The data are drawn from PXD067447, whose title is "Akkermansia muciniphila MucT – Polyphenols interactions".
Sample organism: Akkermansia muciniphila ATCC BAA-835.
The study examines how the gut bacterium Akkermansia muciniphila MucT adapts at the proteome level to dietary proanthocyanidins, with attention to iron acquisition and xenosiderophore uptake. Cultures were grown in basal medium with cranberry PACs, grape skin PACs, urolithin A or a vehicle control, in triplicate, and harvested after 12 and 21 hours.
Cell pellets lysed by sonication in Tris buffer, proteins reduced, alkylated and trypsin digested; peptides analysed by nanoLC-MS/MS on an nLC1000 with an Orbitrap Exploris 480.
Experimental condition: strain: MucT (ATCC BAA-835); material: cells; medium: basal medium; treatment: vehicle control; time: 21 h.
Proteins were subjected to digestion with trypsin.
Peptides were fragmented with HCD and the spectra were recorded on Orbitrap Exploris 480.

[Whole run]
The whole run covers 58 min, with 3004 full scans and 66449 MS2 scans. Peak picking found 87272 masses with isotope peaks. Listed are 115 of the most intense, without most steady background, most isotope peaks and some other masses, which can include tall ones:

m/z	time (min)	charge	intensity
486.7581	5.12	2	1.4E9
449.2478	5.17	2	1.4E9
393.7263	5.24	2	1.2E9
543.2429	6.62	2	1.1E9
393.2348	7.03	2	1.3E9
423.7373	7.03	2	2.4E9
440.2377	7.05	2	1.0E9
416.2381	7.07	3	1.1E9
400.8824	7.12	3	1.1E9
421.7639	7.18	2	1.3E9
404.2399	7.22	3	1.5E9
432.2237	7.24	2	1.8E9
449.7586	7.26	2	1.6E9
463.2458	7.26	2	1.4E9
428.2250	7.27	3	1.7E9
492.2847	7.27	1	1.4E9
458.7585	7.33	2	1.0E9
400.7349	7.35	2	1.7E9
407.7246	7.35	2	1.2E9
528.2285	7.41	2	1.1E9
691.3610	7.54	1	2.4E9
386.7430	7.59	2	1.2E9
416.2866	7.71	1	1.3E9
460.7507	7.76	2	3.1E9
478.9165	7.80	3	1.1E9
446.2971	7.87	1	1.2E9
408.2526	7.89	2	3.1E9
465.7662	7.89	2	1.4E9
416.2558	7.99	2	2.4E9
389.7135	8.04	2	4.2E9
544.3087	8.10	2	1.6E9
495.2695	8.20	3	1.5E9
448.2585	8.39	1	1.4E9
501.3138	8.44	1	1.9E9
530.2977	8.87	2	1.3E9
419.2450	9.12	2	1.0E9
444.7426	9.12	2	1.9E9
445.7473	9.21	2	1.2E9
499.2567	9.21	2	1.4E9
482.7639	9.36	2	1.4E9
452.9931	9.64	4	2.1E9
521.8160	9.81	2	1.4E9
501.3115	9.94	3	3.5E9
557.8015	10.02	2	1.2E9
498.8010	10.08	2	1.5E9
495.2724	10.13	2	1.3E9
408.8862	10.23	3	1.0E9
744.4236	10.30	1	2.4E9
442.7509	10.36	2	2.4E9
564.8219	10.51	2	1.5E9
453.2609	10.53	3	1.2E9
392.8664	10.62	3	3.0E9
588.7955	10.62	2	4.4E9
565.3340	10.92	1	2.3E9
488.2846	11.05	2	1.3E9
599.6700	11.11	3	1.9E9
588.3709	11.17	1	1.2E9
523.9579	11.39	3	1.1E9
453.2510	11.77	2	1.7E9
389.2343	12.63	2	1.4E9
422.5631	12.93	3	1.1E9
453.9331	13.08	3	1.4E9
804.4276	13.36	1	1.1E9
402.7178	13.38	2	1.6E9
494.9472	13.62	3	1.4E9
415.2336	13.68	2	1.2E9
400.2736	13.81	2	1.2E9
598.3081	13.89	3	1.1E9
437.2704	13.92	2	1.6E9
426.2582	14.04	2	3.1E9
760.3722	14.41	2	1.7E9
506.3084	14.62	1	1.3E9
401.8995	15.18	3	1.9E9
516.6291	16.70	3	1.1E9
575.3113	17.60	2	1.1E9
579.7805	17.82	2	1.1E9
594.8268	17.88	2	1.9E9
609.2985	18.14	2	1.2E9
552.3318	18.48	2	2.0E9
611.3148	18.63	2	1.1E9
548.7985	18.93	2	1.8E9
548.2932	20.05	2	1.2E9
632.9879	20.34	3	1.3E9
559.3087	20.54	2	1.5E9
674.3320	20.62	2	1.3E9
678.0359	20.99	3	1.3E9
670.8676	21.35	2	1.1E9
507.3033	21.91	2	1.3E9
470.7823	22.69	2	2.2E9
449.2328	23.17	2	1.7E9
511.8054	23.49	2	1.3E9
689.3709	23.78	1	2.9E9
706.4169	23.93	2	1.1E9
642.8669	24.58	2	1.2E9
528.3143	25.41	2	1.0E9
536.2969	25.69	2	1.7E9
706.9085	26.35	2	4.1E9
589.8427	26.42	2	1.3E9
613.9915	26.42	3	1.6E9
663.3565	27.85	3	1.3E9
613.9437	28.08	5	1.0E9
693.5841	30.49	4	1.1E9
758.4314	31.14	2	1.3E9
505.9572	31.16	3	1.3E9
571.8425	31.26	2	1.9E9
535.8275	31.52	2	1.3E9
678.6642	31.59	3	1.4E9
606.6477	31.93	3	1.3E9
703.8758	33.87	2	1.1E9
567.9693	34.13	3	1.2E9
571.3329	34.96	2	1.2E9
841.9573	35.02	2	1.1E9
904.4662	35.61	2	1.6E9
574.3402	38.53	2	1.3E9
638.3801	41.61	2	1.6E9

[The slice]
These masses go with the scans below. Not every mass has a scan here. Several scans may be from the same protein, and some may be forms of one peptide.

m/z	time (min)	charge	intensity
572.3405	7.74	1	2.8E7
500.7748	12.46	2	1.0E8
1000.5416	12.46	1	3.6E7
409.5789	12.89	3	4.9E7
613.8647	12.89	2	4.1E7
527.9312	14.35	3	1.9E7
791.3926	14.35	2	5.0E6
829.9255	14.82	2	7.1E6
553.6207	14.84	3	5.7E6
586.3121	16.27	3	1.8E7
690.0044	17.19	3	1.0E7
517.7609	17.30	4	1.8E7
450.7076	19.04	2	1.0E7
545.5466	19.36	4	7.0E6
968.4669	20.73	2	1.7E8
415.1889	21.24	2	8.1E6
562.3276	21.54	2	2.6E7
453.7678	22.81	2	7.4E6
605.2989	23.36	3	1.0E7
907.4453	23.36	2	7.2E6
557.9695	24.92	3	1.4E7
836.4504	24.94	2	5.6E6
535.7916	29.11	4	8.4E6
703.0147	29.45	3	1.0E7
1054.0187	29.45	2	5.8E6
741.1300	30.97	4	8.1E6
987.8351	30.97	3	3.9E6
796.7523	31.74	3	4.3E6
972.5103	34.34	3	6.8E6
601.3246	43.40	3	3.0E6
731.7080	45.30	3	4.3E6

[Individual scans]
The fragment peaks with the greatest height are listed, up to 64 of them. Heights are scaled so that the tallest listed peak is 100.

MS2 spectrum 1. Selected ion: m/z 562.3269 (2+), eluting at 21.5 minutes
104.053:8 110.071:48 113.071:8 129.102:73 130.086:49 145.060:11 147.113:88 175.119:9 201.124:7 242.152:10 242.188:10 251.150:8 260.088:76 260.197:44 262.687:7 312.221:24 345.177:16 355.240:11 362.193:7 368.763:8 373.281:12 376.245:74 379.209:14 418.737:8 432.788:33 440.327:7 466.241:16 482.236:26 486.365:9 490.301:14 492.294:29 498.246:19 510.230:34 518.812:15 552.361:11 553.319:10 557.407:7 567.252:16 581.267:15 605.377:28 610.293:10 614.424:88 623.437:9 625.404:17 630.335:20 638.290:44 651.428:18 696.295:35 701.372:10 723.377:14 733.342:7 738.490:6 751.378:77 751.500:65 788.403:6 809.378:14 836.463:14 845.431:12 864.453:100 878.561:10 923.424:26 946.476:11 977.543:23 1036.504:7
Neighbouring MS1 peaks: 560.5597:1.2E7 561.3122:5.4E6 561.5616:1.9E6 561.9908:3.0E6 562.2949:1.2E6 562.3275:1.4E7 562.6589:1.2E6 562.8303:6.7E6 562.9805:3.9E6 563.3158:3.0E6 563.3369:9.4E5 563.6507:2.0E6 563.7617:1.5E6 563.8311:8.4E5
What each peak is: y1 +K (147.113) | y2 +L (260.197) | y3 +L (373.281) | y4 +L (486.365) | y5 +A (557.407) | y6 +G (614.424) | y7²⁺ +H (376.245) | y8²⁺ +I (432.788) | y9²⁺ +D (490.301) | y10²⁺ +G (518.812) | b2 +SG (145.060) | b3 +D (260.088) | b5 +IH (510.230) | b6 +G (567.252) | b7 +A (638.290) | b8 +L (751.378) | b9 +L (864.453) | b10 +L (977.543) | y1-H2O (129.102) | y1-NH3 (130.086) | y2-H2O (242.188) | a5 (482.236) | a7 (610.293) | a8 (723.377) | a9 (836.463) | precursor-H2O²⁺ (553.319) | int(GAL) (242.152) | int(IH) (251.150) | int(IHGA) (379.209) | Imm-H (110.071)
Peptide: SGDIHGALLLK
Confidence: 0.99
Competing matches: none in contention
Protein: Lipid-A-disaccharide synthase (Amuc_2052, B2UP91)
Likely also present: RKPVAVINIDDAYGR (3+, m/z 562.98): y1 (175.119) | y4 (466.241) | b5 (552.361) | y5 (581.267) | b6 (651.428) | y6 (696.295) | y7 (809.378) | b8 (878.561) | y8 (923.424) | y9 (1036.504)

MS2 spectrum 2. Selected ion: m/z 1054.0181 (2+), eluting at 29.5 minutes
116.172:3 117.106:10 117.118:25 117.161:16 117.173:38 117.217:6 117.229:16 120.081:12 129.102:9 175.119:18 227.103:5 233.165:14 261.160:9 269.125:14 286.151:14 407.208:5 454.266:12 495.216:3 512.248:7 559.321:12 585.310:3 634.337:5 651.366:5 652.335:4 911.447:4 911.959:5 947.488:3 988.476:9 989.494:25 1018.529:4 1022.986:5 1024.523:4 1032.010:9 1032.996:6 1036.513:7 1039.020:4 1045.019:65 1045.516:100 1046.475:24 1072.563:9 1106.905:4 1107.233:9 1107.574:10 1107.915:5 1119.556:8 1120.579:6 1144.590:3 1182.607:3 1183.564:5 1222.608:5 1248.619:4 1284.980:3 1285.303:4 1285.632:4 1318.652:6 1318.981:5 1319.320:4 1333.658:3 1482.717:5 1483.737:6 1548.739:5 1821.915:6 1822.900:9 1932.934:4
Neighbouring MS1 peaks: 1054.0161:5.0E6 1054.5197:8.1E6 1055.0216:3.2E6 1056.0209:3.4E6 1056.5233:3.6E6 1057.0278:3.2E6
What each peak is: y1 +R (175.119) | y5 (559.321) | y9 (947.488) | y10 +A (1018.529) | y11 +T (1119.556) | y12 +E (1248.619) | y14 +SF (1482.717) | y17 +PEL (1821.915) | y17²⁺ (911.447) | y18²⁺ +R (989.494) | b2 +ER (286.151) | b4 +PE (512.248) | b8 (988.476) | b12 (1318.652) | b14 +TE (1548.739) | b18 (1932.934) | b2-NH3 (269.125) | b4-NH3 (495.216) | precursor-H2O²⁺ (1045.019) | precursor-NH3²⁺ (1045.516) | int(PE) (227.103) | Imm-F (120.081)
Peptide: ERPELSFETAASTEALAER
Confidence: 0.99
Competing matches: none in contention
Protein: Lipid-A-disaccharide synthase (Amuc_2052, B2UP91)

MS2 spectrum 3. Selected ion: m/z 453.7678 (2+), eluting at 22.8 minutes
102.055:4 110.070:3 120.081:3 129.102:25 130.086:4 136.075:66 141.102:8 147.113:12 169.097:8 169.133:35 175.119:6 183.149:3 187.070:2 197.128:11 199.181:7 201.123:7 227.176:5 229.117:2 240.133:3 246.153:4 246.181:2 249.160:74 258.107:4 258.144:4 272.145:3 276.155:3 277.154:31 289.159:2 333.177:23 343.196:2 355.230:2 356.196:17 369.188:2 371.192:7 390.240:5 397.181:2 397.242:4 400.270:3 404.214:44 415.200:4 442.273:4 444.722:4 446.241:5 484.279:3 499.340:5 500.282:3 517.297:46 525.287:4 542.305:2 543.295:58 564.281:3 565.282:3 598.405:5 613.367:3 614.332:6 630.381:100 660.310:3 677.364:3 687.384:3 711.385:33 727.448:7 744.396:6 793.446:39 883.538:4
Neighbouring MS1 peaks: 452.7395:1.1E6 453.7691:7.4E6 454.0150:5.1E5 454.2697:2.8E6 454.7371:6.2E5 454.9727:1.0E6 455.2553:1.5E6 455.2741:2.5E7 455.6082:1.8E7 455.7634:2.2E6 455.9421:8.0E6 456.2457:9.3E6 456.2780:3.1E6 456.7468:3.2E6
What each peak is: y1 +K (147.113) | y2 +E (276.155) | y3 +G (333.177) | y4 +A (404.214) | y5 +I (517.297) | y6 +I (630.381) | y7 +Y (793.446) | b2 +LY (277.154) | b3 +I (390.240) | y1-H2O (129.102) | y1-NH3 (130.086) | y2-H2O (258.144) | b6-H2O (613.367) | a2 (249.160) | int(GE) (187.070) | int(II-CO) (199.181) | int(II) (227.176) | int(AGE) (258.107) | int(IAGE) (371.192) | Imm-E (102.055) | Imm-Y (136.075)
Peptide: LYIIAGEK
Confidence: 0.99
Competing matches: none in contention
Protein: Lipid-A-disaccharide synthase (Amuc_2052, B2UP91)
Likely also present: VKFVSPAAEGVEVVKPR (4+, m/z 453.76): y1 (175.119) | y3 (400.270) | y5 (598.405) | y6 (727.448) | y8 (883.538)

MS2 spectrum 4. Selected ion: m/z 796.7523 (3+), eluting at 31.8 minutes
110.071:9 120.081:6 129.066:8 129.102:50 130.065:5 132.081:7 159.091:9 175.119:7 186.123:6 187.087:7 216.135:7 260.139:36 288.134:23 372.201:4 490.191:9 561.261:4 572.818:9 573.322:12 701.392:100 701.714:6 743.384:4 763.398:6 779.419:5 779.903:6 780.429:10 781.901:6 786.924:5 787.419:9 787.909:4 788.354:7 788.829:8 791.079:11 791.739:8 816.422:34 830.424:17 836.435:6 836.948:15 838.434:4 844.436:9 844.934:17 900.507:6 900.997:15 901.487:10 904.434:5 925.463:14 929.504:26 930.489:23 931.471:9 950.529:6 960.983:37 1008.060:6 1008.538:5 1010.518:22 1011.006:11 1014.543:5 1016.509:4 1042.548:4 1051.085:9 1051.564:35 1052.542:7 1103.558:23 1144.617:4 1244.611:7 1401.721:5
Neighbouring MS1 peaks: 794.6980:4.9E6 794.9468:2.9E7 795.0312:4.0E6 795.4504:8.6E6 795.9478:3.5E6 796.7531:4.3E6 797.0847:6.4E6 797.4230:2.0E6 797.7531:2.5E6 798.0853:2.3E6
What each peak is: y1 +R (175.119) | y7 (701.392) | y8 +D (816.422) | y9 +I (929.504) | y11 +SK (1144.617) | y11²⁺ (572.818) | y15²⁺ (779.903) | y16²⁺ +I (836.435) | y17²⁺ +K (900.507) | b2 +TW (288.134) | b4 +SD (490.191) | b8 (901.487) | b9 +I (1014.543) | b11 +DD (1244.611) | b14²⁺ +SKI (786.924) | b15²⁺ +D (844.436) | y20-NH3²⁺ (1042.548) | a2 (260.139) | precursor-NH3³⁺ (791.079) | Imm-W (159.091) | y11²⁺ M+1 (573.322)
Peptide: TWSDVKIAIDDSKIDPSLGATR
Confidence: 0.99
Competing matches: none in contention
Protein: exo-alpha-sialidase (Amuc_1835, B2UN42)

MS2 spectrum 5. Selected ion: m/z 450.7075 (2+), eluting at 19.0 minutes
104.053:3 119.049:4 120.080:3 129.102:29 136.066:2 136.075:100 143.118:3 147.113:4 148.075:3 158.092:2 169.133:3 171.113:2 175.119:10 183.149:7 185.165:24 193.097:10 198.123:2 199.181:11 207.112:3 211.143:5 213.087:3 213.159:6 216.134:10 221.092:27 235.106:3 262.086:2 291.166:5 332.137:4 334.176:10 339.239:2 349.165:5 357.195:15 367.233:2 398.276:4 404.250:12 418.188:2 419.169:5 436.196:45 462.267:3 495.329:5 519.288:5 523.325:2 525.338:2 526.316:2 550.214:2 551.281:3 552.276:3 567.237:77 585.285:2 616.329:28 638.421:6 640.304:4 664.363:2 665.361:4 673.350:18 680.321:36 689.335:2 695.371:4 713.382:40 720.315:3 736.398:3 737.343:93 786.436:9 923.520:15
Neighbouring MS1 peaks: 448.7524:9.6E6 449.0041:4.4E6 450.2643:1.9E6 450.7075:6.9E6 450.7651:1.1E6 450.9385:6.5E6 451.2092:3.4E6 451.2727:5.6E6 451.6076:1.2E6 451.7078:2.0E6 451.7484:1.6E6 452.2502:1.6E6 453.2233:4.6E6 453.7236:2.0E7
What each peak is: y1 +R (175.119) | y2 +C[Propionamide] (349.165) | y3 +S (436.196) | y4 +M (567.237) | y5 +L (680.321) | y6 +G (737.343) | b2 +YG (221.092) | b3 +L (334.176) | y1-NH3 (158.092) | y2-NH3 (332.137) | y3-H2O (418.188) | y3-NH3 (419.169) | y4-NH3 (550.214) | y6-NH3 (720.315) | a2 (193.097) | int(GL-CO) (143.118) | int(GL) (171.113) | int(SC[Propionamide]) (262.086) | Imm-M (104.053) | Imm-Y (136.075)
Peptide: YGLMSC[Propionamide]R
Confidence: 0.90
Competing matches: none in contention
Protein: exo-alpha-sialidase (Amuc_1835, B2UN42)

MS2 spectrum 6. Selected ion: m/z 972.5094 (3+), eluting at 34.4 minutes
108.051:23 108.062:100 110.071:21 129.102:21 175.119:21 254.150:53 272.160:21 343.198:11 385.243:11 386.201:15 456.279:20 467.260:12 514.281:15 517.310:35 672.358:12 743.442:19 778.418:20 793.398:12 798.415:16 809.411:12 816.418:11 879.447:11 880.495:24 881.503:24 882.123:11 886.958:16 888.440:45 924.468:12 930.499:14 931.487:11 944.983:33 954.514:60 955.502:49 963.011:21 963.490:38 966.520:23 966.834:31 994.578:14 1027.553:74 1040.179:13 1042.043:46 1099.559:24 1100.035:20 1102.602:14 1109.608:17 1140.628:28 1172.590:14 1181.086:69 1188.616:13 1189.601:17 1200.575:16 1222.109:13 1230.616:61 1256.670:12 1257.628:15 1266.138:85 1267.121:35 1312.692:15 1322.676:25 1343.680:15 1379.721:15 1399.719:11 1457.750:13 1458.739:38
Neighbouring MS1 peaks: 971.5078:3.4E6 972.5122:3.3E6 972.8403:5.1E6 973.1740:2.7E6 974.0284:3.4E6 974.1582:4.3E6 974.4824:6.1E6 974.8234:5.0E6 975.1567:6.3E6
What each peak is: y1 +R (175.119) | y5 (517.310) | y9 (930.499) | y10 +P (1027.553) | y10²⁺ (514.281) | y11 +L (1140.628) | y13 +GD (1312.692) | y14 +S (1399.719) | y19²⁺ (1042.043) | y20²⁺ +D (1099.559) | y21²⁺ +Y (1181.086) | y22²⁺ +V (1230.616) | y23²⁺ +A (1266.138) | y24²⁺ +L (1322.676) | y24³⁺ (882.123) | b3 +GTL (272.160) | b4 +L (385.243) | b5 +A (456.279) | b12 (1379.721) | b16²⁺ (888.440) | b17²⁺ +L (944.983) | y22-NH3²⁺ (1222.109) | y23-NH3²⁺ (1257.628) | b3-H2O (254.150) | b14-H2O²⁺ (793.398) | precursor-NH3³⁺ (966.834) | int(VGVS) (343.198) | Imm-H (110.071)
Peptide: GTLLAVYDIRYNHSGDLPANIDVGVSR
Confidence: 0.99
Competing matches: none in contention
Protein: exo-alpha-sialidase (Amuc_1835, B2UN42)

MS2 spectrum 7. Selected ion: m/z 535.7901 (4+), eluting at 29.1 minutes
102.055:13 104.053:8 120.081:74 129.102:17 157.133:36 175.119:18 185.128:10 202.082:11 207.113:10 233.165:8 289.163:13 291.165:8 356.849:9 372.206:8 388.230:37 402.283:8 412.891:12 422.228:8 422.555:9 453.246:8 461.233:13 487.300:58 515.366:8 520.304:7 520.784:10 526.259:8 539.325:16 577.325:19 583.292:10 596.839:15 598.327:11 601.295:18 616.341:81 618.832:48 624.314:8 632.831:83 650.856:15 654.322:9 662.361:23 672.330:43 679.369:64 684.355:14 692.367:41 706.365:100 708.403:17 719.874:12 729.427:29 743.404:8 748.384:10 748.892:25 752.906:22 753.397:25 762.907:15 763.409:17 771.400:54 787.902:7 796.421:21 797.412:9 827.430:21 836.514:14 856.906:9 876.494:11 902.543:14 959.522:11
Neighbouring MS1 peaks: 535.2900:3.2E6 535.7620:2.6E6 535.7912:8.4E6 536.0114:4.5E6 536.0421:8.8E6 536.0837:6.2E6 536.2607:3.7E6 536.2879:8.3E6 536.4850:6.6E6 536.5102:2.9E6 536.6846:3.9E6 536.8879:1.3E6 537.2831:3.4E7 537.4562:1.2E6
What each peak is: y1 +R (175.119) | y2 +N (289.163) | y3 +V (388.230) | y4 +V (487.300) | y5 +E (616.341) | y6 +I (729.427) | y7 +F (876.494) | b7²⁺ (461.233) | b8³⁺ +F (356.849) | b9²⁺ +P (583.292) | b10²⁺ +V (632.831) | b11²⁺ +F (706.365) | b12²⁺ +I (762.907) | b13²⁺ +E (827.430) | y5-H2O (598.327) | b8-NH3²⁺ (526.259) | b10-NH3²⁺ (624.314) | Imm-E (102.055) | Imm-F (120.081) | b12²⁺ M+1 (763.409)
Peptide: NREIDRHFPVFIEVVNR
Confidence: 0.99
Competing matches: none in contention
Protein: Lipid-A-disaccharide synthase (Amuc_2052, B2UP91)
Likely also present: ETRVDAVLSNSFGFGGHNSSVIVKR (5+, m/z 536.08): y3 (402.283) | y4 (515.366) | b5 (601.295) | b6 (672.330) | b7 (771.400) | y8 (902.543)

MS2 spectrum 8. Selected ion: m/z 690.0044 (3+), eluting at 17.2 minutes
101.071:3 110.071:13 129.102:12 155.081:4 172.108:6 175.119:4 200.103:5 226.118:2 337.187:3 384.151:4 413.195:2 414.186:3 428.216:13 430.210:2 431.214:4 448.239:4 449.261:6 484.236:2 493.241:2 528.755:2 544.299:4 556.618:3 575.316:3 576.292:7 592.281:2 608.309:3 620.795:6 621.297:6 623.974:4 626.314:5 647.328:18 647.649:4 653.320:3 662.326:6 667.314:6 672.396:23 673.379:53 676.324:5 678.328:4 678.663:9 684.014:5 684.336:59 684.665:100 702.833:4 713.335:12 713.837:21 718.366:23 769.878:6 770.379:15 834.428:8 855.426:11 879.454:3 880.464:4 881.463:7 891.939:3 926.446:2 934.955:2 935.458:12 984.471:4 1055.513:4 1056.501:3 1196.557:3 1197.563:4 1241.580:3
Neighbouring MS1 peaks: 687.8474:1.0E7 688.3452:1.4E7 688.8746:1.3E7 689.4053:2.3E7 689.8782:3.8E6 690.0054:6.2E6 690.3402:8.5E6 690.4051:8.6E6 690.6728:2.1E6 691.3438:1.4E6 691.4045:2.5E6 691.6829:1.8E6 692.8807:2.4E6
What each peak is: y1 +R (175.119) | y5 (576.292) | y6 +A (647.328) | y7 +A (718.366) | y8 +H (855.426) | y8²⁺ (428.216) | y9 +E (984.471) | y10 +A (1055.513) | y12²⁺ +GA (592.281) | y13²⁺ +G (620.795) | y15²⁺ +GQ (713.335) | y16²⁺ +L (769.878) | y19²⁺ +SDK (934.955) | b2 +QA (200.103) | y19-NH3²⁺ (926.446) | b4-H2O (384.151) | b6-NH3 (626.314) | b13-NH3 (1196.557) | b14-NH3²⁺ (667.314) | b15-NH3²⁺ (702.833) | a1 (101.071) | a2 (172.108) | Imm-H (110.071) | y13²⁺ M+1 (621.297) | y15²⁺ M+1 (713.837) | b13-NH3 M+1 (1197.563)
Peptide: QASDKLGQGGAAEHAAQAVCR
Confidence: 0.99
Competing matches: none in contention
Protein: Lipid-A-disaccharide synthase (Amuc_2052, B2UP91)

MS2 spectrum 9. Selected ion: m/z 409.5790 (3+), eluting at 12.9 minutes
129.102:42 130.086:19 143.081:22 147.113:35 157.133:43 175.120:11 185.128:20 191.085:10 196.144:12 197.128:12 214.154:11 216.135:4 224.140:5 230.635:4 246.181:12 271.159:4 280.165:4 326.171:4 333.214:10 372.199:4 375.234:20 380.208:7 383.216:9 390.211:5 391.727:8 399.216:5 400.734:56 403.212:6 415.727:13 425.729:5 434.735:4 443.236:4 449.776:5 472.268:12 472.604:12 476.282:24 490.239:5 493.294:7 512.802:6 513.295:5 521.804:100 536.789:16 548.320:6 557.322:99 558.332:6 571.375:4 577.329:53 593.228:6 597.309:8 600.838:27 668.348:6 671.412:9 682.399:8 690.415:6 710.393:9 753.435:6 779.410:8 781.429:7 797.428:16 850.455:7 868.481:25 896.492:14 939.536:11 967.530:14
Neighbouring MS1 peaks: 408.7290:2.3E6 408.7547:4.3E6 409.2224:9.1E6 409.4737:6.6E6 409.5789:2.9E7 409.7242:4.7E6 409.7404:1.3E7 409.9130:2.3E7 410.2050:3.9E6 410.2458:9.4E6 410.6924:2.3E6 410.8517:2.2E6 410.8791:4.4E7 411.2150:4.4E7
What each peak is: y1 +K (147.113) | y2 +V (246.181) | y3 +S (333.214) | y6 +PQI (671.412) | y8²⁺ +AR (449.776) | y9²⁺ +S (493.294) | y10²⁺ +G (521.804) | y11²⁺ +A (557.322) | b2 +LA (185.128) | b8 (781.429) | y1-H2O (129.102) | y1-NH3 (130.086) | y10-H2O²⁺ (512.802) | y10-NH3²⁺ (513.295) | y11-H2O²⁺ (548.320) | b3-H2O (224.140) | a2 (157.133) | a3 (214.154) | a8 (753.435) | int(GSAR) (372.199)
Peptide: LAGSARPQISVK
Confidence: 0.99
Competing matches: none in contention
Protein: exo-alpha-sialidase (Amuc_1835, B2UN42)
Likely also present: QLTTSIR (2+, m/z 409.74): y1 (175.120) | y3 (375.234) | y4 (476.282) | y5 (577.329) | y6 (690.415)

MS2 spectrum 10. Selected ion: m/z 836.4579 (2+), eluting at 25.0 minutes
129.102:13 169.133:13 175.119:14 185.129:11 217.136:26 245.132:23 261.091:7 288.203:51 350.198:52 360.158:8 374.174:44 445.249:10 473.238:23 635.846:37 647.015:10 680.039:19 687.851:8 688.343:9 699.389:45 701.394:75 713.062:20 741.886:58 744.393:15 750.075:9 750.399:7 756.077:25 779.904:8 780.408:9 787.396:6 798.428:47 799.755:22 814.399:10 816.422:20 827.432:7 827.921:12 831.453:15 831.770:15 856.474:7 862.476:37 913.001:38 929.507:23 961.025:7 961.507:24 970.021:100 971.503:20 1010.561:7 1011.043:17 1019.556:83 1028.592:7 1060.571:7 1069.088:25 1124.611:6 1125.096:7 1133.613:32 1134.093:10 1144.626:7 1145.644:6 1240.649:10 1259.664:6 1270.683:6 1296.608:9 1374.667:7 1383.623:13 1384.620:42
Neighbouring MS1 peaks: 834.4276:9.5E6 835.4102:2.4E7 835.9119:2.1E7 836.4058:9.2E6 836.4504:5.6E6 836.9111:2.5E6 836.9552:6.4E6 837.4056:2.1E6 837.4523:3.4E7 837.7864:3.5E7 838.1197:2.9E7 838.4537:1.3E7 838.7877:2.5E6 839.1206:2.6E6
Relative to scan 4, the neutral mass is about 716.33 Da lighter. Recurring here: that scan's y1, y7, y8, y9, y11 and y15²⁺.
What each peak is: y1 +R (175.119) | y7 (701.394) | y8 +D (816.422) | y9 +I (929.507) | y11 +SK (1144.626) | y12 +D (1259.664) | y13 +D (1374.667) | y13²⁺ (687.851) | y14²⁺ +I (744.393) | y15²⁺ +A (779.904) | b2 +IA (185.129) | b8 (856.474) | b9 +D (971.503) | precursor-H2O²⁺ (827.432) | precursor-NH3²⁺ (827.921) | y15²⁺ M+1 (780.408)
Peptide: IAIDDSKIDPSLGATR
Confidence: 0.90
Competing matches: none in contention
Protein: exo-alpha-sialidase (Amuc_1835, B2UN42)

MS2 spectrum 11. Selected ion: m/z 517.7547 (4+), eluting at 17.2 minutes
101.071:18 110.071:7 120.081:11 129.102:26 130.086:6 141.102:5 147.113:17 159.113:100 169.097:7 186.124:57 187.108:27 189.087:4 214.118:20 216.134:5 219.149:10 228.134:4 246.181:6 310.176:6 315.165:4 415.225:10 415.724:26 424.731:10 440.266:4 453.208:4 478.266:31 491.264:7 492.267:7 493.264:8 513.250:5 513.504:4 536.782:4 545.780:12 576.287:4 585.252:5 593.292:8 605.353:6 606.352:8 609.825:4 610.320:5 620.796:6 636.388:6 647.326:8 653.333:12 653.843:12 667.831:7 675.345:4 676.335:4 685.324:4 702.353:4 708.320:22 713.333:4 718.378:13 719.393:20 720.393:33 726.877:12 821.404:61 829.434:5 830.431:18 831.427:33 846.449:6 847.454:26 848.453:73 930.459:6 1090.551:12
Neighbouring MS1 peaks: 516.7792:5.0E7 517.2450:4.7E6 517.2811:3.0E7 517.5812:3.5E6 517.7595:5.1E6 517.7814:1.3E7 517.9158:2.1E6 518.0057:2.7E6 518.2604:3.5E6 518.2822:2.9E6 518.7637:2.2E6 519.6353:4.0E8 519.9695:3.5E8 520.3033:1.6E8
Same neutral mass as scan 8, at another charge and at about the same time. The peaks in common include scan 8's y5, y6, y7, y13²⁺ and y15²⁺.
What each peak is: y5 (576.287) | y6 +A (647.326) | y7 +A (718.378) | y13²⁺ (620.796) | y15²⁺ +GQ (713.333) | a1 (101.071) | precursor-H2O⁴⁺ (513.250) | precursor-NH3⁴⁺ (513.504) | Imm-H (110.071)
Peptide: QASDKLGQGGAAEHAAQAVCR
Confidence: 0.90
Competing matches: none in contention
Protein: Lipid-A-disaccharide synthase (Amuc_2052, B2UP91)

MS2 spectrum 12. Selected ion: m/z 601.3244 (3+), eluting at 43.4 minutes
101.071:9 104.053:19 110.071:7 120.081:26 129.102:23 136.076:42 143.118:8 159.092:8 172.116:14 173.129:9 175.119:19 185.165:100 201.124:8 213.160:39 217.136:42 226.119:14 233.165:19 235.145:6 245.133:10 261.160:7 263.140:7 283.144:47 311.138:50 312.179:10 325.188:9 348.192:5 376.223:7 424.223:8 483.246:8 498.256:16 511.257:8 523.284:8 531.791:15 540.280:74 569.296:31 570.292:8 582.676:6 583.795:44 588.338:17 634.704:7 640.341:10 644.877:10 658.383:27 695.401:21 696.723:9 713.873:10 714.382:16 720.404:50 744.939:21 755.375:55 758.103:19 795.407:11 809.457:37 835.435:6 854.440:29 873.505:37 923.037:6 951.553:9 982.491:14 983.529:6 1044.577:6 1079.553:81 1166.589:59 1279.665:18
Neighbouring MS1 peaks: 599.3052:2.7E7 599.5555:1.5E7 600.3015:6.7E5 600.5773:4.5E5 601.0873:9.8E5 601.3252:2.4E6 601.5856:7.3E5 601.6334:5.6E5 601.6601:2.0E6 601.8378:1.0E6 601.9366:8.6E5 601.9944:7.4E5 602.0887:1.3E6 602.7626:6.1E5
What each peak is: y1 +R (175.119) | y2 +H (312.179) | y3 +W (498.256) | y4 +A (569.296) | y5 +W (755.375) | y6 +V (854.440) | y7 +Q (982.491) | y8 +P (1079.553) | y8²⁺ (540.280) | y9 +S (1166.589) | y9²⁺ (583.795) | y10 +I (1279.665) | y10²⁺ (640.341) | y11²⁺ +F (713.873) | y12²⁺ +Y (795.407) | b2 +IV (213.160) | b3 +Y (376.223) | b4 +F (523.284) | y7-NH3²⁺ (483.246) | a2 (185.165) | int(IS-CO) (173.129) | int(IS) (201.124) | int(PQ) (226.119) | int(FI-CO) (233.165) | int(VY-CO) (235.145) | int(FI) (261.160) | int(VY) (263.140) | int(YF-CO) (283.144) | int(YF) (311.138) | int(PQV) (325.188) | int(FIS) (348.192) | int(YFI) (424.223) | int(YFIS) (511.257) | Imm-Q (101.071) | Imm-H (110.071) | Imm-F (120.081) | Imm-Y (136.076) | Imm-W (159.092)
Peptide: IVYFISPQVWAWHR
Confidence: 0.99
Competing matches: none in contention
Protein: Lipid-A-disaccharide synthase (Amuc_2052, B2UP91)

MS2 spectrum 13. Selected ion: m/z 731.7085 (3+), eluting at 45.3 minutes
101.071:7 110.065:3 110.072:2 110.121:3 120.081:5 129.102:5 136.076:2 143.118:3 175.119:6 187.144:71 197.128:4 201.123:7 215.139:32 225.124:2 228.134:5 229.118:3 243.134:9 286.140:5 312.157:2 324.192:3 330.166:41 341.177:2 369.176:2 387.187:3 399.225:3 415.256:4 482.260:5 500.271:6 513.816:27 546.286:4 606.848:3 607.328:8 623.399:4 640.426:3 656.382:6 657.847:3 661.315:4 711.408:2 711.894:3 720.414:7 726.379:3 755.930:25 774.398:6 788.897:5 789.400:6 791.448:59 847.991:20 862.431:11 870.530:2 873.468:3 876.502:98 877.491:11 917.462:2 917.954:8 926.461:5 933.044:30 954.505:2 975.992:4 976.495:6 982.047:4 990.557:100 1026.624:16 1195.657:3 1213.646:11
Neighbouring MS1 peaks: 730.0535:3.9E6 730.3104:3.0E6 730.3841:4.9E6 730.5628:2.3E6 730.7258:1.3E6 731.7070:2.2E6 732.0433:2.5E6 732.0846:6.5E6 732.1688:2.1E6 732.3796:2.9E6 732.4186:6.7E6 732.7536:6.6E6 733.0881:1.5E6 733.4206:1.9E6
What each peak is: y1 +R (175.119) | y4 +EIE (546.286) | y5 +D (661.315) | y6 +I (774.398) | y7 +V (873.468) | y10 +PDK (1213.646) | y10²⁺ (607.328) | y11²⁺ +T (657.847) | y13²⁺ +DF (788.897) | y14²⁺ +F (862.431) | y15²⁺ +Q (926.461) | y16²⁺ +V (975.992) | b2 +EL (243.134) | y15-H2O²⁺ (917.462) | y15-NH3²⁺ (917.954) | b2-H2O (225.124) | b3-H2O (324.192) | a2 (215.139) | Imm-Q (101.071) | Imm-F (120.081) | y13²⁺ M+1 (789.400) | y16²⁺ M+1 (976.495)
Peptide: ELVQFDFTPDKVIDEIER
Confidence: 0.99
Competing matches: none in contention
Protein: Lipid-A-disaccharide synthase (Amuc_2052, B2UP91)
Likely also present: TIDIGIAAQVADGVMVPVLRR (3+, m/z 732.08): b3 (330.166) | b5 (500.271) | y5 (640.426) | y7 (870.530) | y9 (1026.624)

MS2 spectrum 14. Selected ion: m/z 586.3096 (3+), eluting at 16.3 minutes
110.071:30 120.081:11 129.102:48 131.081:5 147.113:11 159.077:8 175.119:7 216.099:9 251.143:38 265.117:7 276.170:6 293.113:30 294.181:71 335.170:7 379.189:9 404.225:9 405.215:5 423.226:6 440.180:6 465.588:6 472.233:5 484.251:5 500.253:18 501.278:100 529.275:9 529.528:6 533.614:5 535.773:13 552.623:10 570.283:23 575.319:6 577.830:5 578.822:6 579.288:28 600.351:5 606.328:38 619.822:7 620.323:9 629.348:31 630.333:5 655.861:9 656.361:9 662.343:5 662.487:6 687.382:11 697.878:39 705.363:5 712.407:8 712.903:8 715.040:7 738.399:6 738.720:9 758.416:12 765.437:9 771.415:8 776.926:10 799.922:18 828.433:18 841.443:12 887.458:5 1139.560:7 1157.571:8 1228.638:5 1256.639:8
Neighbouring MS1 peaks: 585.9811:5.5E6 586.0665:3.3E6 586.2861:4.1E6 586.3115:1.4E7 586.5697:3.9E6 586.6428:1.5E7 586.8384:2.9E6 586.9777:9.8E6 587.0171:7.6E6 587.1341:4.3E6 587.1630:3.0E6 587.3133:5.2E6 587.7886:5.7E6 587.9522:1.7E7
What each peak is: y1 +R (175.119) | y2 +T (276.170) | y4 +AG (404.225) | y5 +P (501.278) | y5²⁺ (251.143) | y6 +V (600.351) | y7 +S (687.382) | y8 +A (758.416) | y9 +E (887.458) | y11²⁺ +RI (578.822) | y12²⁺ +T (629.348) | y13²⁺ +H (697.878) | y14²⁺ +F (771.415) | y15²⁺ +G (799.922) | y16²⁺ +G (828.433) | y16³⁺ (552.623) | b2 +TG (159.077) | b3 +G (216.099) | b7²⁺ (379.189) | b9²⁺ +IE (500.253) | b10²⁺ +A (535.773) | b11 +S (1157.571) | b11²⁺ (579.288) | b12 +V (1256.639) | y5-NH3 (484.251) | b11-H2O (1139.560) | b11-H2O²⁺ (570.283) | b12-H2O²⁺ (619.822) | a2 (131.081) | a12 (1228.638) | Imm-H (110.071) | Imm-F (120.081) | b12-H2O²⁺ M+1 (620.323)
Peptide: TGGFHTRIEASVPAGTR
Confidence: 0.99
Competing matches: none in contention
Protein: exo-alpha-sialidase (Amuc_1835, B2UN42)

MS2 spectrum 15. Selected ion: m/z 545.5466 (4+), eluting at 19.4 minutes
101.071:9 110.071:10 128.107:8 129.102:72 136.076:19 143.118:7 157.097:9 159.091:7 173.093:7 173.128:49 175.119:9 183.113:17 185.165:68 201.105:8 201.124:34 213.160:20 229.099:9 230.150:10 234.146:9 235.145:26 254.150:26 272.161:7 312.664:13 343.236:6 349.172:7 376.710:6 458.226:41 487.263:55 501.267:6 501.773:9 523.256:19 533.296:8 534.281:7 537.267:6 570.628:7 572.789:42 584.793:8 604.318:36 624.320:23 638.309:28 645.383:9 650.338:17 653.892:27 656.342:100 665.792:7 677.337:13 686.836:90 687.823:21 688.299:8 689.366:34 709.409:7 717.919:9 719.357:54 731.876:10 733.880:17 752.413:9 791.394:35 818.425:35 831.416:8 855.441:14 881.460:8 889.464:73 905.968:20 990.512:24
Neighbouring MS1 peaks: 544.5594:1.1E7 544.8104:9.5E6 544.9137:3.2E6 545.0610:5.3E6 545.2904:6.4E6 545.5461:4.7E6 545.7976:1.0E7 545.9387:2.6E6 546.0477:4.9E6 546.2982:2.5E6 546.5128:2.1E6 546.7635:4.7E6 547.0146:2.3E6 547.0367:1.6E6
What each peak is: y1 +R (175.119) | y4 +PTN (487.263) | y5 +H (624.320) | y5²⁺ (312.664) | y6 +K (752.413) | y6²⁺ (376.710) | y7 +E (881.460) | y9²⁺ +TW (584.793) | y11²⁺ +GQ (677.337) | y12²⁺ +L (733.880) | y13²⁺ +D (791.394) | y14²⁺ +K (855.441) | y14³⁺ (570.628) | y15²⁺ +T (905.968) | y15³⁺ (604.318) | y17³⁺ +GV (656.342) | y18³⁺ +V (689.366) | b2 +IV (213.160) | a2 (185.165) | Imm-Q (101.071) | Imm-H (110.071) | Imm-W (159.091)
Peptide: IVGVTKDLGQTWEKHPTNR
Confidence: 0.99
Competing matches: none in contention
Protein: exo-alpha-sialidase (Amuc_1835, B2UN42)

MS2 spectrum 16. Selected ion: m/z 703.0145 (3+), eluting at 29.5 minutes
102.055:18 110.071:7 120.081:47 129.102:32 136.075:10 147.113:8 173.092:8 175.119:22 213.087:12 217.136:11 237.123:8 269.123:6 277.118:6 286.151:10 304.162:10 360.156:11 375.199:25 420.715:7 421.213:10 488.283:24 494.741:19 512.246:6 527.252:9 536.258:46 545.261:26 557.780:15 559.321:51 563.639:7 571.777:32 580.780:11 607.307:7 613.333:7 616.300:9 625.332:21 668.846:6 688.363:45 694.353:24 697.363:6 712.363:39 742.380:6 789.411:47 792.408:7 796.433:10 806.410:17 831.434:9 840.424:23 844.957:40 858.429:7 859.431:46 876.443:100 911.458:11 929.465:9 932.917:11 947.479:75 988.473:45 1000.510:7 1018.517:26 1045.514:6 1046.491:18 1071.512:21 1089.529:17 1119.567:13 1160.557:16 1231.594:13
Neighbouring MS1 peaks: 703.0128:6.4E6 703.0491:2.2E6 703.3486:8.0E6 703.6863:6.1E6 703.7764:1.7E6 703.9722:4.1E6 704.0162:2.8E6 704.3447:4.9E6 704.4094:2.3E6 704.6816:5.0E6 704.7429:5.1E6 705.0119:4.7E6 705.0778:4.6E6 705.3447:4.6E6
Same neutral mass as scan 2, at another charge and at about the same time. Shared peaks include scan 2's b2, b4, b8, y1, y5, y9, y10 and y11.
What each peak is: y1 +R (175.119) | y2 +E (304.162) | y3 +A (375.199) | y4 +L (488.283) | y5 +A (559.321) | y6 +E (688.363) | y7 +T (789.411) | y8 +S (876.443) | y9 +A (947.479) | y10 +A (1018.517) | y11 +T (1119.567) | b2 +ER (286.151) | b4 +PE (512.246) | b5 +L (625.332) | b6 +S (712.363) | b7 +F (859.431) | b8 +E (988.473) | b8²⁺ (494.741) | b9 +T (1089.529) | b9²⁺ (545.261) | b10 +A (1160.557) | b10²⁺ (580.780) | b11 +A (1231.594) | b11²⁺ (616.300) | y8-H2O (858.429) | y9-H2O (929.465) | y10-H2O (1000.510) | b2-NH3 (269.123) | b6-H2O (694.353) | b7-H2O²⁺ (421.213) | b9-H2O (1071.512) | b9-H2O²⁺ (536.258) | b10-H2O²⁺ (571.777) | a1 (102.055) | a7 (831.434) | int(TA) (173.092) | int(FE) (277.118) | Imm-F (120.081)
Peptide: ERPELSFETAASTEALAER
Confidence: 0.98
Competing matches: none in contention
Protein: Lipid-A-disaccharide synthase (Amuc_2052, B2UP91)

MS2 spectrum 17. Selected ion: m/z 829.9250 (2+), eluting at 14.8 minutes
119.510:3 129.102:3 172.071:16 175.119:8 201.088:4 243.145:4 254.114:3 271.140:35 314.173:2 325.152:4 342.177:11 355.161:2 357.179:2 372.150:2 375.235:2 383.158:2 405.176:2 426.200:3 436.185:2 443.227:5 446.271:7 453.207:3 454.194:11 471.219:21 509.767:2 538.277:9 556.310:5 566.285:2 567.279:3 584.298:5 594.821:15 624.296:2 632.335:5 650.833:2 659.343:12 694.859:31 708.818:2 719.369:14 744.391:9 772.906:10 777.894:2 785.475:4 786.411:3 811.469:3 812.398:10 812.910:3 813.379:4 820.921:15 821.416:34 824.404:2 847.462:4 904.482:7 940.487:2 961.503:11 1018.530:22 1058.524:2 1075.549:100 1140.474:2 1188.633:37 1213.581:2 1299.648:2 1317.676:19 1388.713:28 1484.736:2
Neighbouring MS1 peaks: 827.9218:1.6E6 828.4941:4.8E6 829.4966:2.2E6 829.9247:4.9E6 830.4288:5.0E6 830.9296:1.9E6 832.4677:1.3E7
What each peak is: y1 +R (175.119) | y3 +SL (375.235) | y4 +A (446.271) | y6 +GE (632.335) | y7 +S (719.369) | y8 +K (847.462) | y9 +G (904.482) | y10 +G (961.503) | y11 +G (1018.530) | y11²⁺ (509.767) | y12 +G (1075.549) | y12²⁺ (538.277) | y13 +I (1188.633) | y13²⁺ (594.821) | y14 +E (1317.676) | y14²⁺ (659.343) | y15 +A (1388.713) | y15²⁺ (694.859) | y16²⁺ +V (744.391) | y17²⁺ +G (772.906) | b2 +NG (172.071) | b3 +V (271.140) | b4 +A (342.177) | b5 +E (471.219) | b6 +I (584.298) | b11 (940.487) | b14 +SGE (1213.581) | b17 +ASL (1484.736) | y12-NH3 (1058.524) | y14-NH3²⁺ (650.833) | b3-NH3 (254.114) | b4-NH3 (325.152) | b5-H2O (453.207) | b5-NH3 (454.194) | b6-NH3 (567.279) | b7-NH3 (624.296) | a3 (243.145) | a5 (443.227) | a6 (556.310) | precursor-H2O²⁺ (820.921) | precursor-NH3²⁺ (821.416) | int(AE) (201.088) | int(AEI) (314.173) | int(GVAE) (357.179)
Peptide: NGVAEIGGGGKSGEASLR
Confidence: 0.99
Competing matches: none in contention
Protein: exo-alpha-sialidase (Amuc_1835, B2UN42)

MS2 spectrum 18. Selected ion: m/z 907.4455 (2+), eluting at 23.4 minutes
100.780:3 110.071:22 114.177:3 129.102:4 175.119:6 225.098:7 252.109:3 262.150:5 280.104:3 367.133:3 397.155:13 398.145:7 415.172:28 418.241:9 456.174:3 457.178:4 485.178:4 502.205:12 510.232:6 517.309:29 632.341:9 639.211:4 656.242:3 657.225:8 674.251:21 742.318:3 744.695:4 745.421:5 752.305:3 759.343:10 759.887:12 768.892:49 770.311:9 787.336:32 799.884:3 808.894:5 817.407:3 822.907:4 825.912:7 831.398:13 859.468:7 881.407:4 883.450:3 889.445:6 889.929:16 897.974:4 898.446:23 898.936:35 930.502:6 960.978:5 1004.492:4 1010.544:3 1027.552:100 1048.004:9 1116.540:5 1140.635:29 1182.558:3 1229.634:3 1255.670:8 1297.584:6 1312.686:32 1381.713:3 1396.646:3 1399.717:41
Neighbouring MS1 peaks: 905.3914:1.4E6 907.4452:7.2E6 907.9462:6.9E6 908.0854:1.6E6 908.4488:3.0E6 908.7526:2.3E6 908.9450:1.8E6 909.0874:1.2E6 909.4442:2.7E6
Compared with scan 6, the neutral mass is about 1101.63 Da lighter. Recurring here: that scan's y1, y5, y9, y10, y11, y13 and y14.
What each peak is: y1 +R (175.119) | y2 +S (262.150) | y4 +GV (418.241) | y5 +V (517.309) | y6 +D (632.341) | y7 +I (745.421) | y8 +N (859.468) | y9 +A (930.502) | y10 +P (1027.552) | y11 +L (1140.635) | y12 +D (1255.670) | y13 +G (1312.686) | y14 +S (1399.717) | y15²⁺ +H (768.892) | y16²⁺ +N (825.912) | b3 +YNH (415.172) | b4 +S (502.205) | b6 +GD (674.251) | b7 +L (787.336) | b11 (1182.558) | b12 +D (1297.584) | b13 +V (1396.646) | y14-H2O (1381.713) | y15-H2O²⁺ (759.887) | y16-NH3²⁺ (817.407) | b3-NH3 (398.145) | b4-NH3 (485.178) | b6-H2O (656.242) | b6-NH3 (657.225) | b7-NH3 (770.311) | a7 (759.343) | precursor-H2O²⁺ (898.446) | precursor-NH3²⁺ (898.936) | int(HS) (225.098) | int(NH) (252.109) | Imm-H (110.071)
Peptide: YNHSGDLPANIDVGVSR
Confidence: 0.99
Competing matches: none in contention
Protein: exo-alpha-sialidase (Amuc_1835, B2UN42)

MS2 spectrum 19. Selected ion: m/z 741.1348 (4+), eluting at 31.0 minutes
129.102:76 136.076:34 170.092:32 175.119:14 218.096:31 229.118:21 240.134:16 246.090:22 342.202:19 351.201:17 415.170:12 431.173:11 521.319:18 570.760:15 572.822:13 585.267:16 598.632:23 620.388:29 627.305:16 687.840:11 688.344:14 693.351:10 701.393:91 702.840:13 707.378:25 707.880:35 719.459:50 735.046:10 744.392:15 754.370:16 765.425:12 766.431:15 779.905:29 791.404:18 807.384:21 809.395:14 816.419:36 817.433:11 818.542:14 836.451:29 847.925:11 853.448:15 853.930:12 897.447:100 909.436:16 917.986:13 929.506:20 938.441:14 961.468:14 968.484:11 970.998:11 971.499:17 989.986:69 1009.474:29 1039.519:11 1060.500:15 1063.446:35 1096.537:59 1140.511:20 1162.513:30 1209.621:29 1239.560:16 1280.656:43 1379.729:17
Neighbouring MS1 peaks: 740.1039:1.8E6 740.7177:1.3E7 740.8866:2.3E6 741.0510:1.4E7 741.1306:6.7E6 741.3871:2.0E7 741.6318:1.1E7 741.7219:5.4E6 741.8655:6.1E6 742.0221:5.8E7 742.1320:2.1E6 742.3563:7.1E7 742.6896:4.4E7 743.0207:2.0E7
Relative to scan 4, this peptide measures about 573.28 Da heavier. Recurring here: that scan's y1, y7, y8, y9, y11²⁺, y15²⁺ and y16²⁺. Moved by the same mass: that scan's b4 to 1063.446 (b10 here).
What each peak is: y1 +R (175.119) | y7 (701.393) | y7²⁺ (351.201) | y8 +D (816.419) | y9 +I (929.506) | y11²⁺ +SK (572.822) | y13²⁺ +DD (687.840) | y14²⁺ +I (744.392) | y15²⁺ +A (779.905) | y16²⁺ +I (836.451) | b10 (1063.446) | b11 +V (1162.513) | b17²⁺ (909.436) | b21³⁺ (754.370) | b13-H2O²⁺ (693.351) | y13²⁺ M+1 (688.344)
Peptide: STDGGRTWSDVKIAIDDSKIDPSLGATR
Confidence: 0.90
Competing matches: none in contention
Protein: exo-alpha-sialidase (Amuc_1835, B2UN42)
Likely also present: NMGGAPDAMVAIGADHEDIAIR (3+, m/z 742.02): b2 (246.090) | b5 (431.173) | y7 (853.448) | y8 (968.484) | y9 (1039.519) | y10 (1096.537) | y11 (1209.621) | y12 (1280.656) | y13 (1379.729)

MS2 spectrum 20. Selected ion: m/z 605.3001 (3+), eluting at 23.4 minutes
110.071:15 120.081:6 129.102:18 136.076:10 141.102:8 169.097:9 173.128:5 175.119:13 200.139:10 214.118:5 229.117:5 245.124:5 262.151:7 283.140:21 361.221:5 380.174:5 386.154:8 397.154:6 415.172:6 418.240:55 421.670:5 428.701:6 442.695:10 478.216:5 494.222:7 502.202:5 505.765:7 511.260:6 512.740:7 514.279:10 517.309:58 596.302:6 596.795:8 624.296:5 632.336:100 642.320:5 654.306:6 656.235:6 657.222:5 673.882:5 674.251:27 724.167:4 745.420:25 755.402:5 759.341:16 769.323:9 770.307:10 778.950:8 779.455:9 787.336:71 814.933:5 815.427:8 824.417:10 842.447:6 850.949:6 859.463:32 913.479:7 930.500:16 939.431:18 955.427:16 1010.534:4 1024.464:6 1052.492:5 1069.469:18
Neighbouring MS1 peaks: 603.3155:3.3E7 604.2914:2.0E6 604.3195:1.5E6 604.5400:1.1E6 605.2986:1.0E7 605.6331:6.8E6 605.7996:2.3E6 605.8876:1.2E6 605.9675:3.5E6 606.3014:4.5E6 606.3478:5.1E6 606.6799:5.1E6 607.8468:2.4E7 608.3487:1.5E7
Same neutral mass as scan 18, in a different charge state and at about the same time. Shared peaks include that scan's y1, y2, y4, y5, y6, y7, y8 and y9.
What each peak is: y1 +R (175.119) | y2 +S (262.151) | y3 +V (361.221) | y4 +G (418.240) | y5 +V (517.309) | y6 +D (632.336) | y7 +I (745.420) | y8 +N (859.463) | y9 +A (930.500) | y10²⁺ +P (514.279) | b3 +YNH (415.172) | b4 +S (502.202) | b6 +GD (674.251) | b7 +L (787.336) | b8²⁺ +P (442.695) | b9 +A (955.427) | b9²⁺ (478.216) | b10 +N (1069.469) | y2-NH3 (245.124) | y9-NH3 (913.479) | y10-NH3 (1010.534) | y10-NH3²⁺ (505.765) | b6-NH3 (657.222) | b7-H2O (769.323) | b7-NH3 (770.307) | a7 (759.341) | int(PA-CO) (141.102) | int(PA) (169.097) | int(DL) (229.117) | int(PAN) (283.140) | Imm-H (110.071) | Imm-Y (136.076)
Peptide: YNHSGDLPANIDVGVSR
Confidence: 0.99
Competing matches: none in contention
Protein: exo-alpha-sialidase (Amuc_1835, B2UN42)

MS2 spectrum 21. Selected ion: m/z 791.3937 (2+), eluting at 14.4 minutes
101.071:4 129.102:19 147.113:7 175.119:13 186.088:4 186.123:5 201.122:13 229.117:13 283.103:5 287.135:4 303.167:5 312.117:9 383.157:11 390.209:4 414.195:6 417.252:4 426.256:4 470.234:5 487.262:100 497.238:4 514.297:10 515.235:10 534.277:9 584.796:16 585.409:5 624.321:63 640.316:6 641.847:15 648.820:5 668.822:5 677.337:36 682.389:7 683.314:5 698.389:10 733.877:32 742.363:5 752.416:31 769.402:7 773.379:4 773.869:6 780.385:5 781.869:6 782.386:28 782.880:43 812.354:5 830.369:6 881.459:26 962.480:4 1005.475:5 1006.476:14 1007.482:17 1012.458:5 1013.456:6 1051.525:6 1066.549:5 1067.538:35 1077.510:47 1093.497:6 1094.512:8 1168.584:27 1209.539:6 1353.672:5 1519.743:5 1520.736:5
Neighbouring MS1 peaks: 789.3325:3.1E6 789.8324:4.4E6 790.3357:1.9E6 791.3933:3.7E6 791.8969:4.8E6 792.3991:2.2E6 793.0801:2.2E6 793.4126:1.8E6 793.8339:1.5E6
Against scan 15, the neutral mass is about 597.38 Da lighter. Recurring here: that scan's y1, y4, y5, y6, y7, y9²⁺, y11²⁺ and y12²⁺.
What each peak is: y1 +R (175.119) | y3 +TN (390.209) | y4 +P (487.262) | y5 +H (624.321) | y6 +K (752.416) | y7 +E (881.459) | y8 +W (1067.538) | y8²⁺ (534.277) | y9 +T (1168.584) | y9²⁺ (584.796) | y10²⁺ +Q (648.820) | y11 +G (1353.672) | y11²⁺ (677.337) | y12²⁺ +L (733.877) | b2 +DL (229.117) | b4 +GQ (414.195) | b7 +TWE (830.369) | y4-NH3 (470.234) | y10-NH3²⁺ (640.316) | y11-NH3²⁺ (668.822) | b5-H2O (497.238) | b6-H2O (683.314) | b7-H2O (812.354) | b9-H2O (1077.510) | a2 (201.122) | precursor-H2O²⁺ (782.386) | precursor-NH3²⁺ (782.880) | int(GQ) (186.088) | int(GQT) (287.135) | Imm-Q (101.071)
Peptide: DLGQTWEKHPTNR
Confidence: 0.99
Competing matches: none in contention
Protein: exo-alpha-sialidase (Amuc_1835, B2UN42)

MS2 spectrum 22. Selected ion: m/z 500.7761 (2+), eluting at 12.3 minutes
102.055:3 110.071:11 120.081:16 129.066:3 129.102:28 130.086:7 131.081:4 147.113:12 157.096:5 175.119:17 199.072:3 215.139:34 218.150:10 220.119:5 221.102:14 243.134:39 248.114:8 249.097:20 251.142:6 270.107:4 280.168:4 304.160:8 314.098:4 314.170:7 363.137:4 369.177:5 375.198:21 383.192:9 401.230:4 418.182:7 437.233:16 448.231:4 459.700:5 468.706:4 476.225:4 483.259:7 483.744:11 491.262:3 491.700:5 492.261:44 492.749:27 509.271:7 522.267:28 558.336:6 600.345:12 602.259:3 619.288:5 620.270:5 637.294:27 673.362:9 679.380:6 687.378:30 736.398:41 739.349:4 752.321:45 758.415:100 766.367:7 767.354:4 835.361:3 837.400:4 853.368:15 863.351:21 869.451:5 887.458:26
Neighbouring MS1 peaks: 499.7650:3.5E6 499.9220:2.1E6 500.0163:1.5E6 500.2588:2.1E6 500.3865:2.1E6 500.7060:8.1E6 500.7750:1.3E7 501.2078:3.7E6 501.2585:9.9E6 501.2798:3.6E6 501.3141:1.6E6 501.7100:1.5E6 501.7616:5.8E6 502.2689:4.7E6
Compared with scan 14, the neutral mass is about 756.37 Da lighter. Shared peaks include that scan's y1, y5²⁺, y6, y7, y8 and y9.
What each peak is: y1 +R (175.119) | y5²⁺ (251.142) | y6 +V (600.345) | y7 +S (687.378) | y8 +A (758.415) | y9 +E (887.458) | b2 +IE (243.134) | b3 +A (314.170) | y9-H2O (869.451) | b4-H2O (383.192) | a2 (215.139) | precursor-NH3²⁺ (492.261) | Imm-E (102.055)
Peptide: IEASVPAGTR
Confidence: 0.99
Competing matches: none in contention
Protein: exo-alpha-sialidase (Amuc_1835, B2UN42)
Likely also present: M[Oxidation]TDDFAER (2+, m/z 500.71): y2 (304.160) | y3 (375.198) | y4 (522.267) | y5 (637.294) | y6 (752.321) | y7 (853.368)

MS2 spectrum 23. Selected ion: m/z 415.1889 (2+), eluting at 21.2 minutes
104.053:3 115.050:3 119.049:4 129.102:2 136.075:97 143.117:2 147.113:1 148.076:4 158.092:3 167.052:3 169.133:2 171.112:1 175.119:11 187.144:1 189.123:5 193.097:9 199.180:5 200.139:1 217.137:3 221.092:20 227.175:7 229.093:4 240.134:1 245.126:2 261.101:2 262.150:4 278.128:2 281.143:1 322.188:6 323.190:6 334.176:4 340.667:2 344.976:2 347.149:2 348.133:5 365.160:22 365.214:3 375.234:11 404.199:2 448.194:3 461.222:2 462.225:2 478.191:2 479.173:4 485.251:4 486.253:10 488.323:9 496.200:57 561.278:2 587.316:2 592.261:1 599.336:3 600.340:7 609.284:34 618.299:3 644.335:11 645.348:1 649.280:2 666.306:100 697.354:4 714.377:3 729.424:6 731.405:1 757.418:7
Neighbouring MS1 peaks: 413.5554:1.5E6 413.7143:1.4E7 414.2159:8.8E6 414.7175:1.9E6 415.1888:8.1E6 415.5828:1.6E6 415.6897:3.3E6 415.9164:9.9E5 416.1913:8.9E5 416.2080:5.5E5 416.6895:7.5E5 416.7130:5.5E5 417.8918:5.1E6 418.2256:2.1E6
Compared with scan 5, the neutral mass is about 71.04 Da lighter. Shared peaks include that scan's b2, b3 and y1. Shifted by that mass: that scan's y2 to 278.128, y3 to 365.160, y4 to 496.200, y5 to 609.284, y6 to 666.306.
What each peak is: y1 +R (175.119) | y2 +C (278.128) | y3 +S (365.160) | y4 +M (496.200) | y5 +L (609.284) | y6 +G (666.306) | b2 +YG (221.092) | b3 +L (334.176) | y1-NH3 (158.092) | y2-NH3 (261.101) | y3-H2O (347.149) | y3-NH3 (348.133) | y4-H2O (478.191) | y4-NH3 (479.173) | y5-NH3 (592.261) | y6-NH3 (649.280) | a2 (193.097) | int(GL-CO) (143.117) | int(GL) (171.112) | Imm-M (104.053) | Imm-Y (136.075)
Peptide: YGLMSCR
Confidence: 0.99
Competing matches: none in contention
Protein: exo-alpha-sialidase (Amuc_1835, B2UN42)
Likely also present: TLRTDGIIISR (3+, m/z 415.58): y2 (262.150) | y3 (375.234) | b5 (587.316) | b6 (644.335) | b7 (757.418)

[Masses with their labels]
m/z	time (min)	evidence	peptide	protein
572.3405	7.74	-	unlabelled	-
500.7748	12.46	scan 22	IEASVPAGTR	exo-alpha-sialidase (B2UN42)
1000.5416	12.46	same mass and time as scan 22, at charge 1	IEASVPAGTR	exo-alpha-sialidase (B2UN42)
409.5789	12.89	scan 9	LAGSARPQISVK	exo-alpha-sialidase (B2UN42)
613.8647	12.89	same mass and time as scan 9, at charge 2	LAGSARPQISVK	exo-alpha-sialidase (B2UN42)
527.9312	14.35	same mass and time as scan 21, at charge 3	DLGQTWEKHPTNR	exo-alpha-sialidase (B2UN42)
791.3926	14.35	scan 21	DLGQTWEKHPTNR	exo-alpha-sialidase (B2UN42)
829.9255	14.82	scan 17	NGVAEIGGGGKSGEASLR	exo-alpha-sialidase (B2UN42)
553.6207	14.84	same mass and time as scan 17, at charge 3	NGVAEIGGGGKSGEASLR	exo-alpha-sialidase (B2UN42)
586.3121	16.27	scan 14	TGGFHTRIEASVPAGTR	exo-alpha-sialidase (B2UN42)
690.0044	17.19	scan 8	QASDKLGQGGAAEHAAQAVCR	Lipid-A-disaccharide synthase (B2UP91)
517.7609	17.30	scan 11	QASDKLGQGGAAEHAAQAVCR	Lipid-A-disaccharide synthase (B2UP91)
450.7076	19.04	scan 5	YGLMSC[Propionamide]R	exo-alpha-sialidase (B2UN42)
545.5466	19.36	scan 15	IVGVTKDLGQTWEKHPTNR	exo-alpha-sialidase (B2UN42)
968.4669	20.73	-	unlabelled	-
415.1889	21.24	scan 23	YGLMSCR	exo-alpha-sialidase (B2UN42)
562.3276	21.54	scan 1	SGDIHGALLLK	Lipid-A-disaccharide synthase (B2UP91)
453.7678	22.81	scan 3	LYIIAGEK	Lipid-A-disaccharide synthase (B2UP91)
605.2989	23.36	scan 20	YNHSGDLPANIDVGVSR	exo-alpha-sialidase (B2UN42)
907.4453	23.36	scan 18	YNHSGDLPANIDVGVSR	exo-alpha-sialidase (B2UN42)
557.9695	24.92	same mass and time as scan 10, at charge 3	IAIDDSKIDPSLGATR	exo-alpha-sialidase (B2UN42)
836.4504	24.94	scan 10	IAIDDSKIDPSLGATR	exo-alpha-sialidase (B2UN42)
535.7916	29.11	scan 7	NREIDRHFPVFIEVVNR	Lipid-A-disaccharide synthase (B2UP91)
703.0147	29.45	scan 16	ERPELSFETAASTEALAER	Lipid-A-disaccharide synthase (B2UP91)
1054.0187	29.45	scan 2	ERPELSFETAASTEALAER	Lipid-A-disaccharide synthase (B2UP91)
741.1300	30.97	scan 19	STDGGRTWSDVKIAIDDSKIDPSLGATR	exo-alpha-sialidase (B2UN42)
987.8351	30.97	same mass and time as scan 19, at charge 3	STDGGRTWSDVKIAIDDSKIDPSLGATR	exo-alpha-sialidase (B2UN42)
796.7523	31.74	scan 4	TWSDVKIAIDDSKIDPSLGATR	exo-alpha-sialidase (B2UN42)
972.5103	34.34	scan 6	GTLLAVYDIRYNHSGDLPANIDVGVSR	exo-alpha-sialidase (B2UN42)
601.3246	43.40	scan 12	IVYFISPQVWAWHR	Lipid-A-disaccharide synthase (B2UP91)
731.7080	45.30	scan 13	ELVQFDFTPDKVIDEIER	Lipid-A-disaccharide synthase (B2UP91)

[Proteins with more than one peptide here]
- Scans 1, 2, 3, 7, 8, 11, 12, 13 and 16: 7 peptides of Lipid-A-disaccharide synthase (Amuc_2052, B2UP91). These scans cover residues 7-25, 117-130, 194-210, 214-232, 319-336 and 352-372 of its 376 residues.
- Scans 4, 5, 6, 9, 10, 14, 15, 17, 18, 19, 20, 21, 22 and 23: 12 peptides of exo-alpha-sialidase (Amuc_1835, B2UN42). These scans cover residues 37-61, 120-136, 253-264, 344-398 and 550-568 of its 674 residues.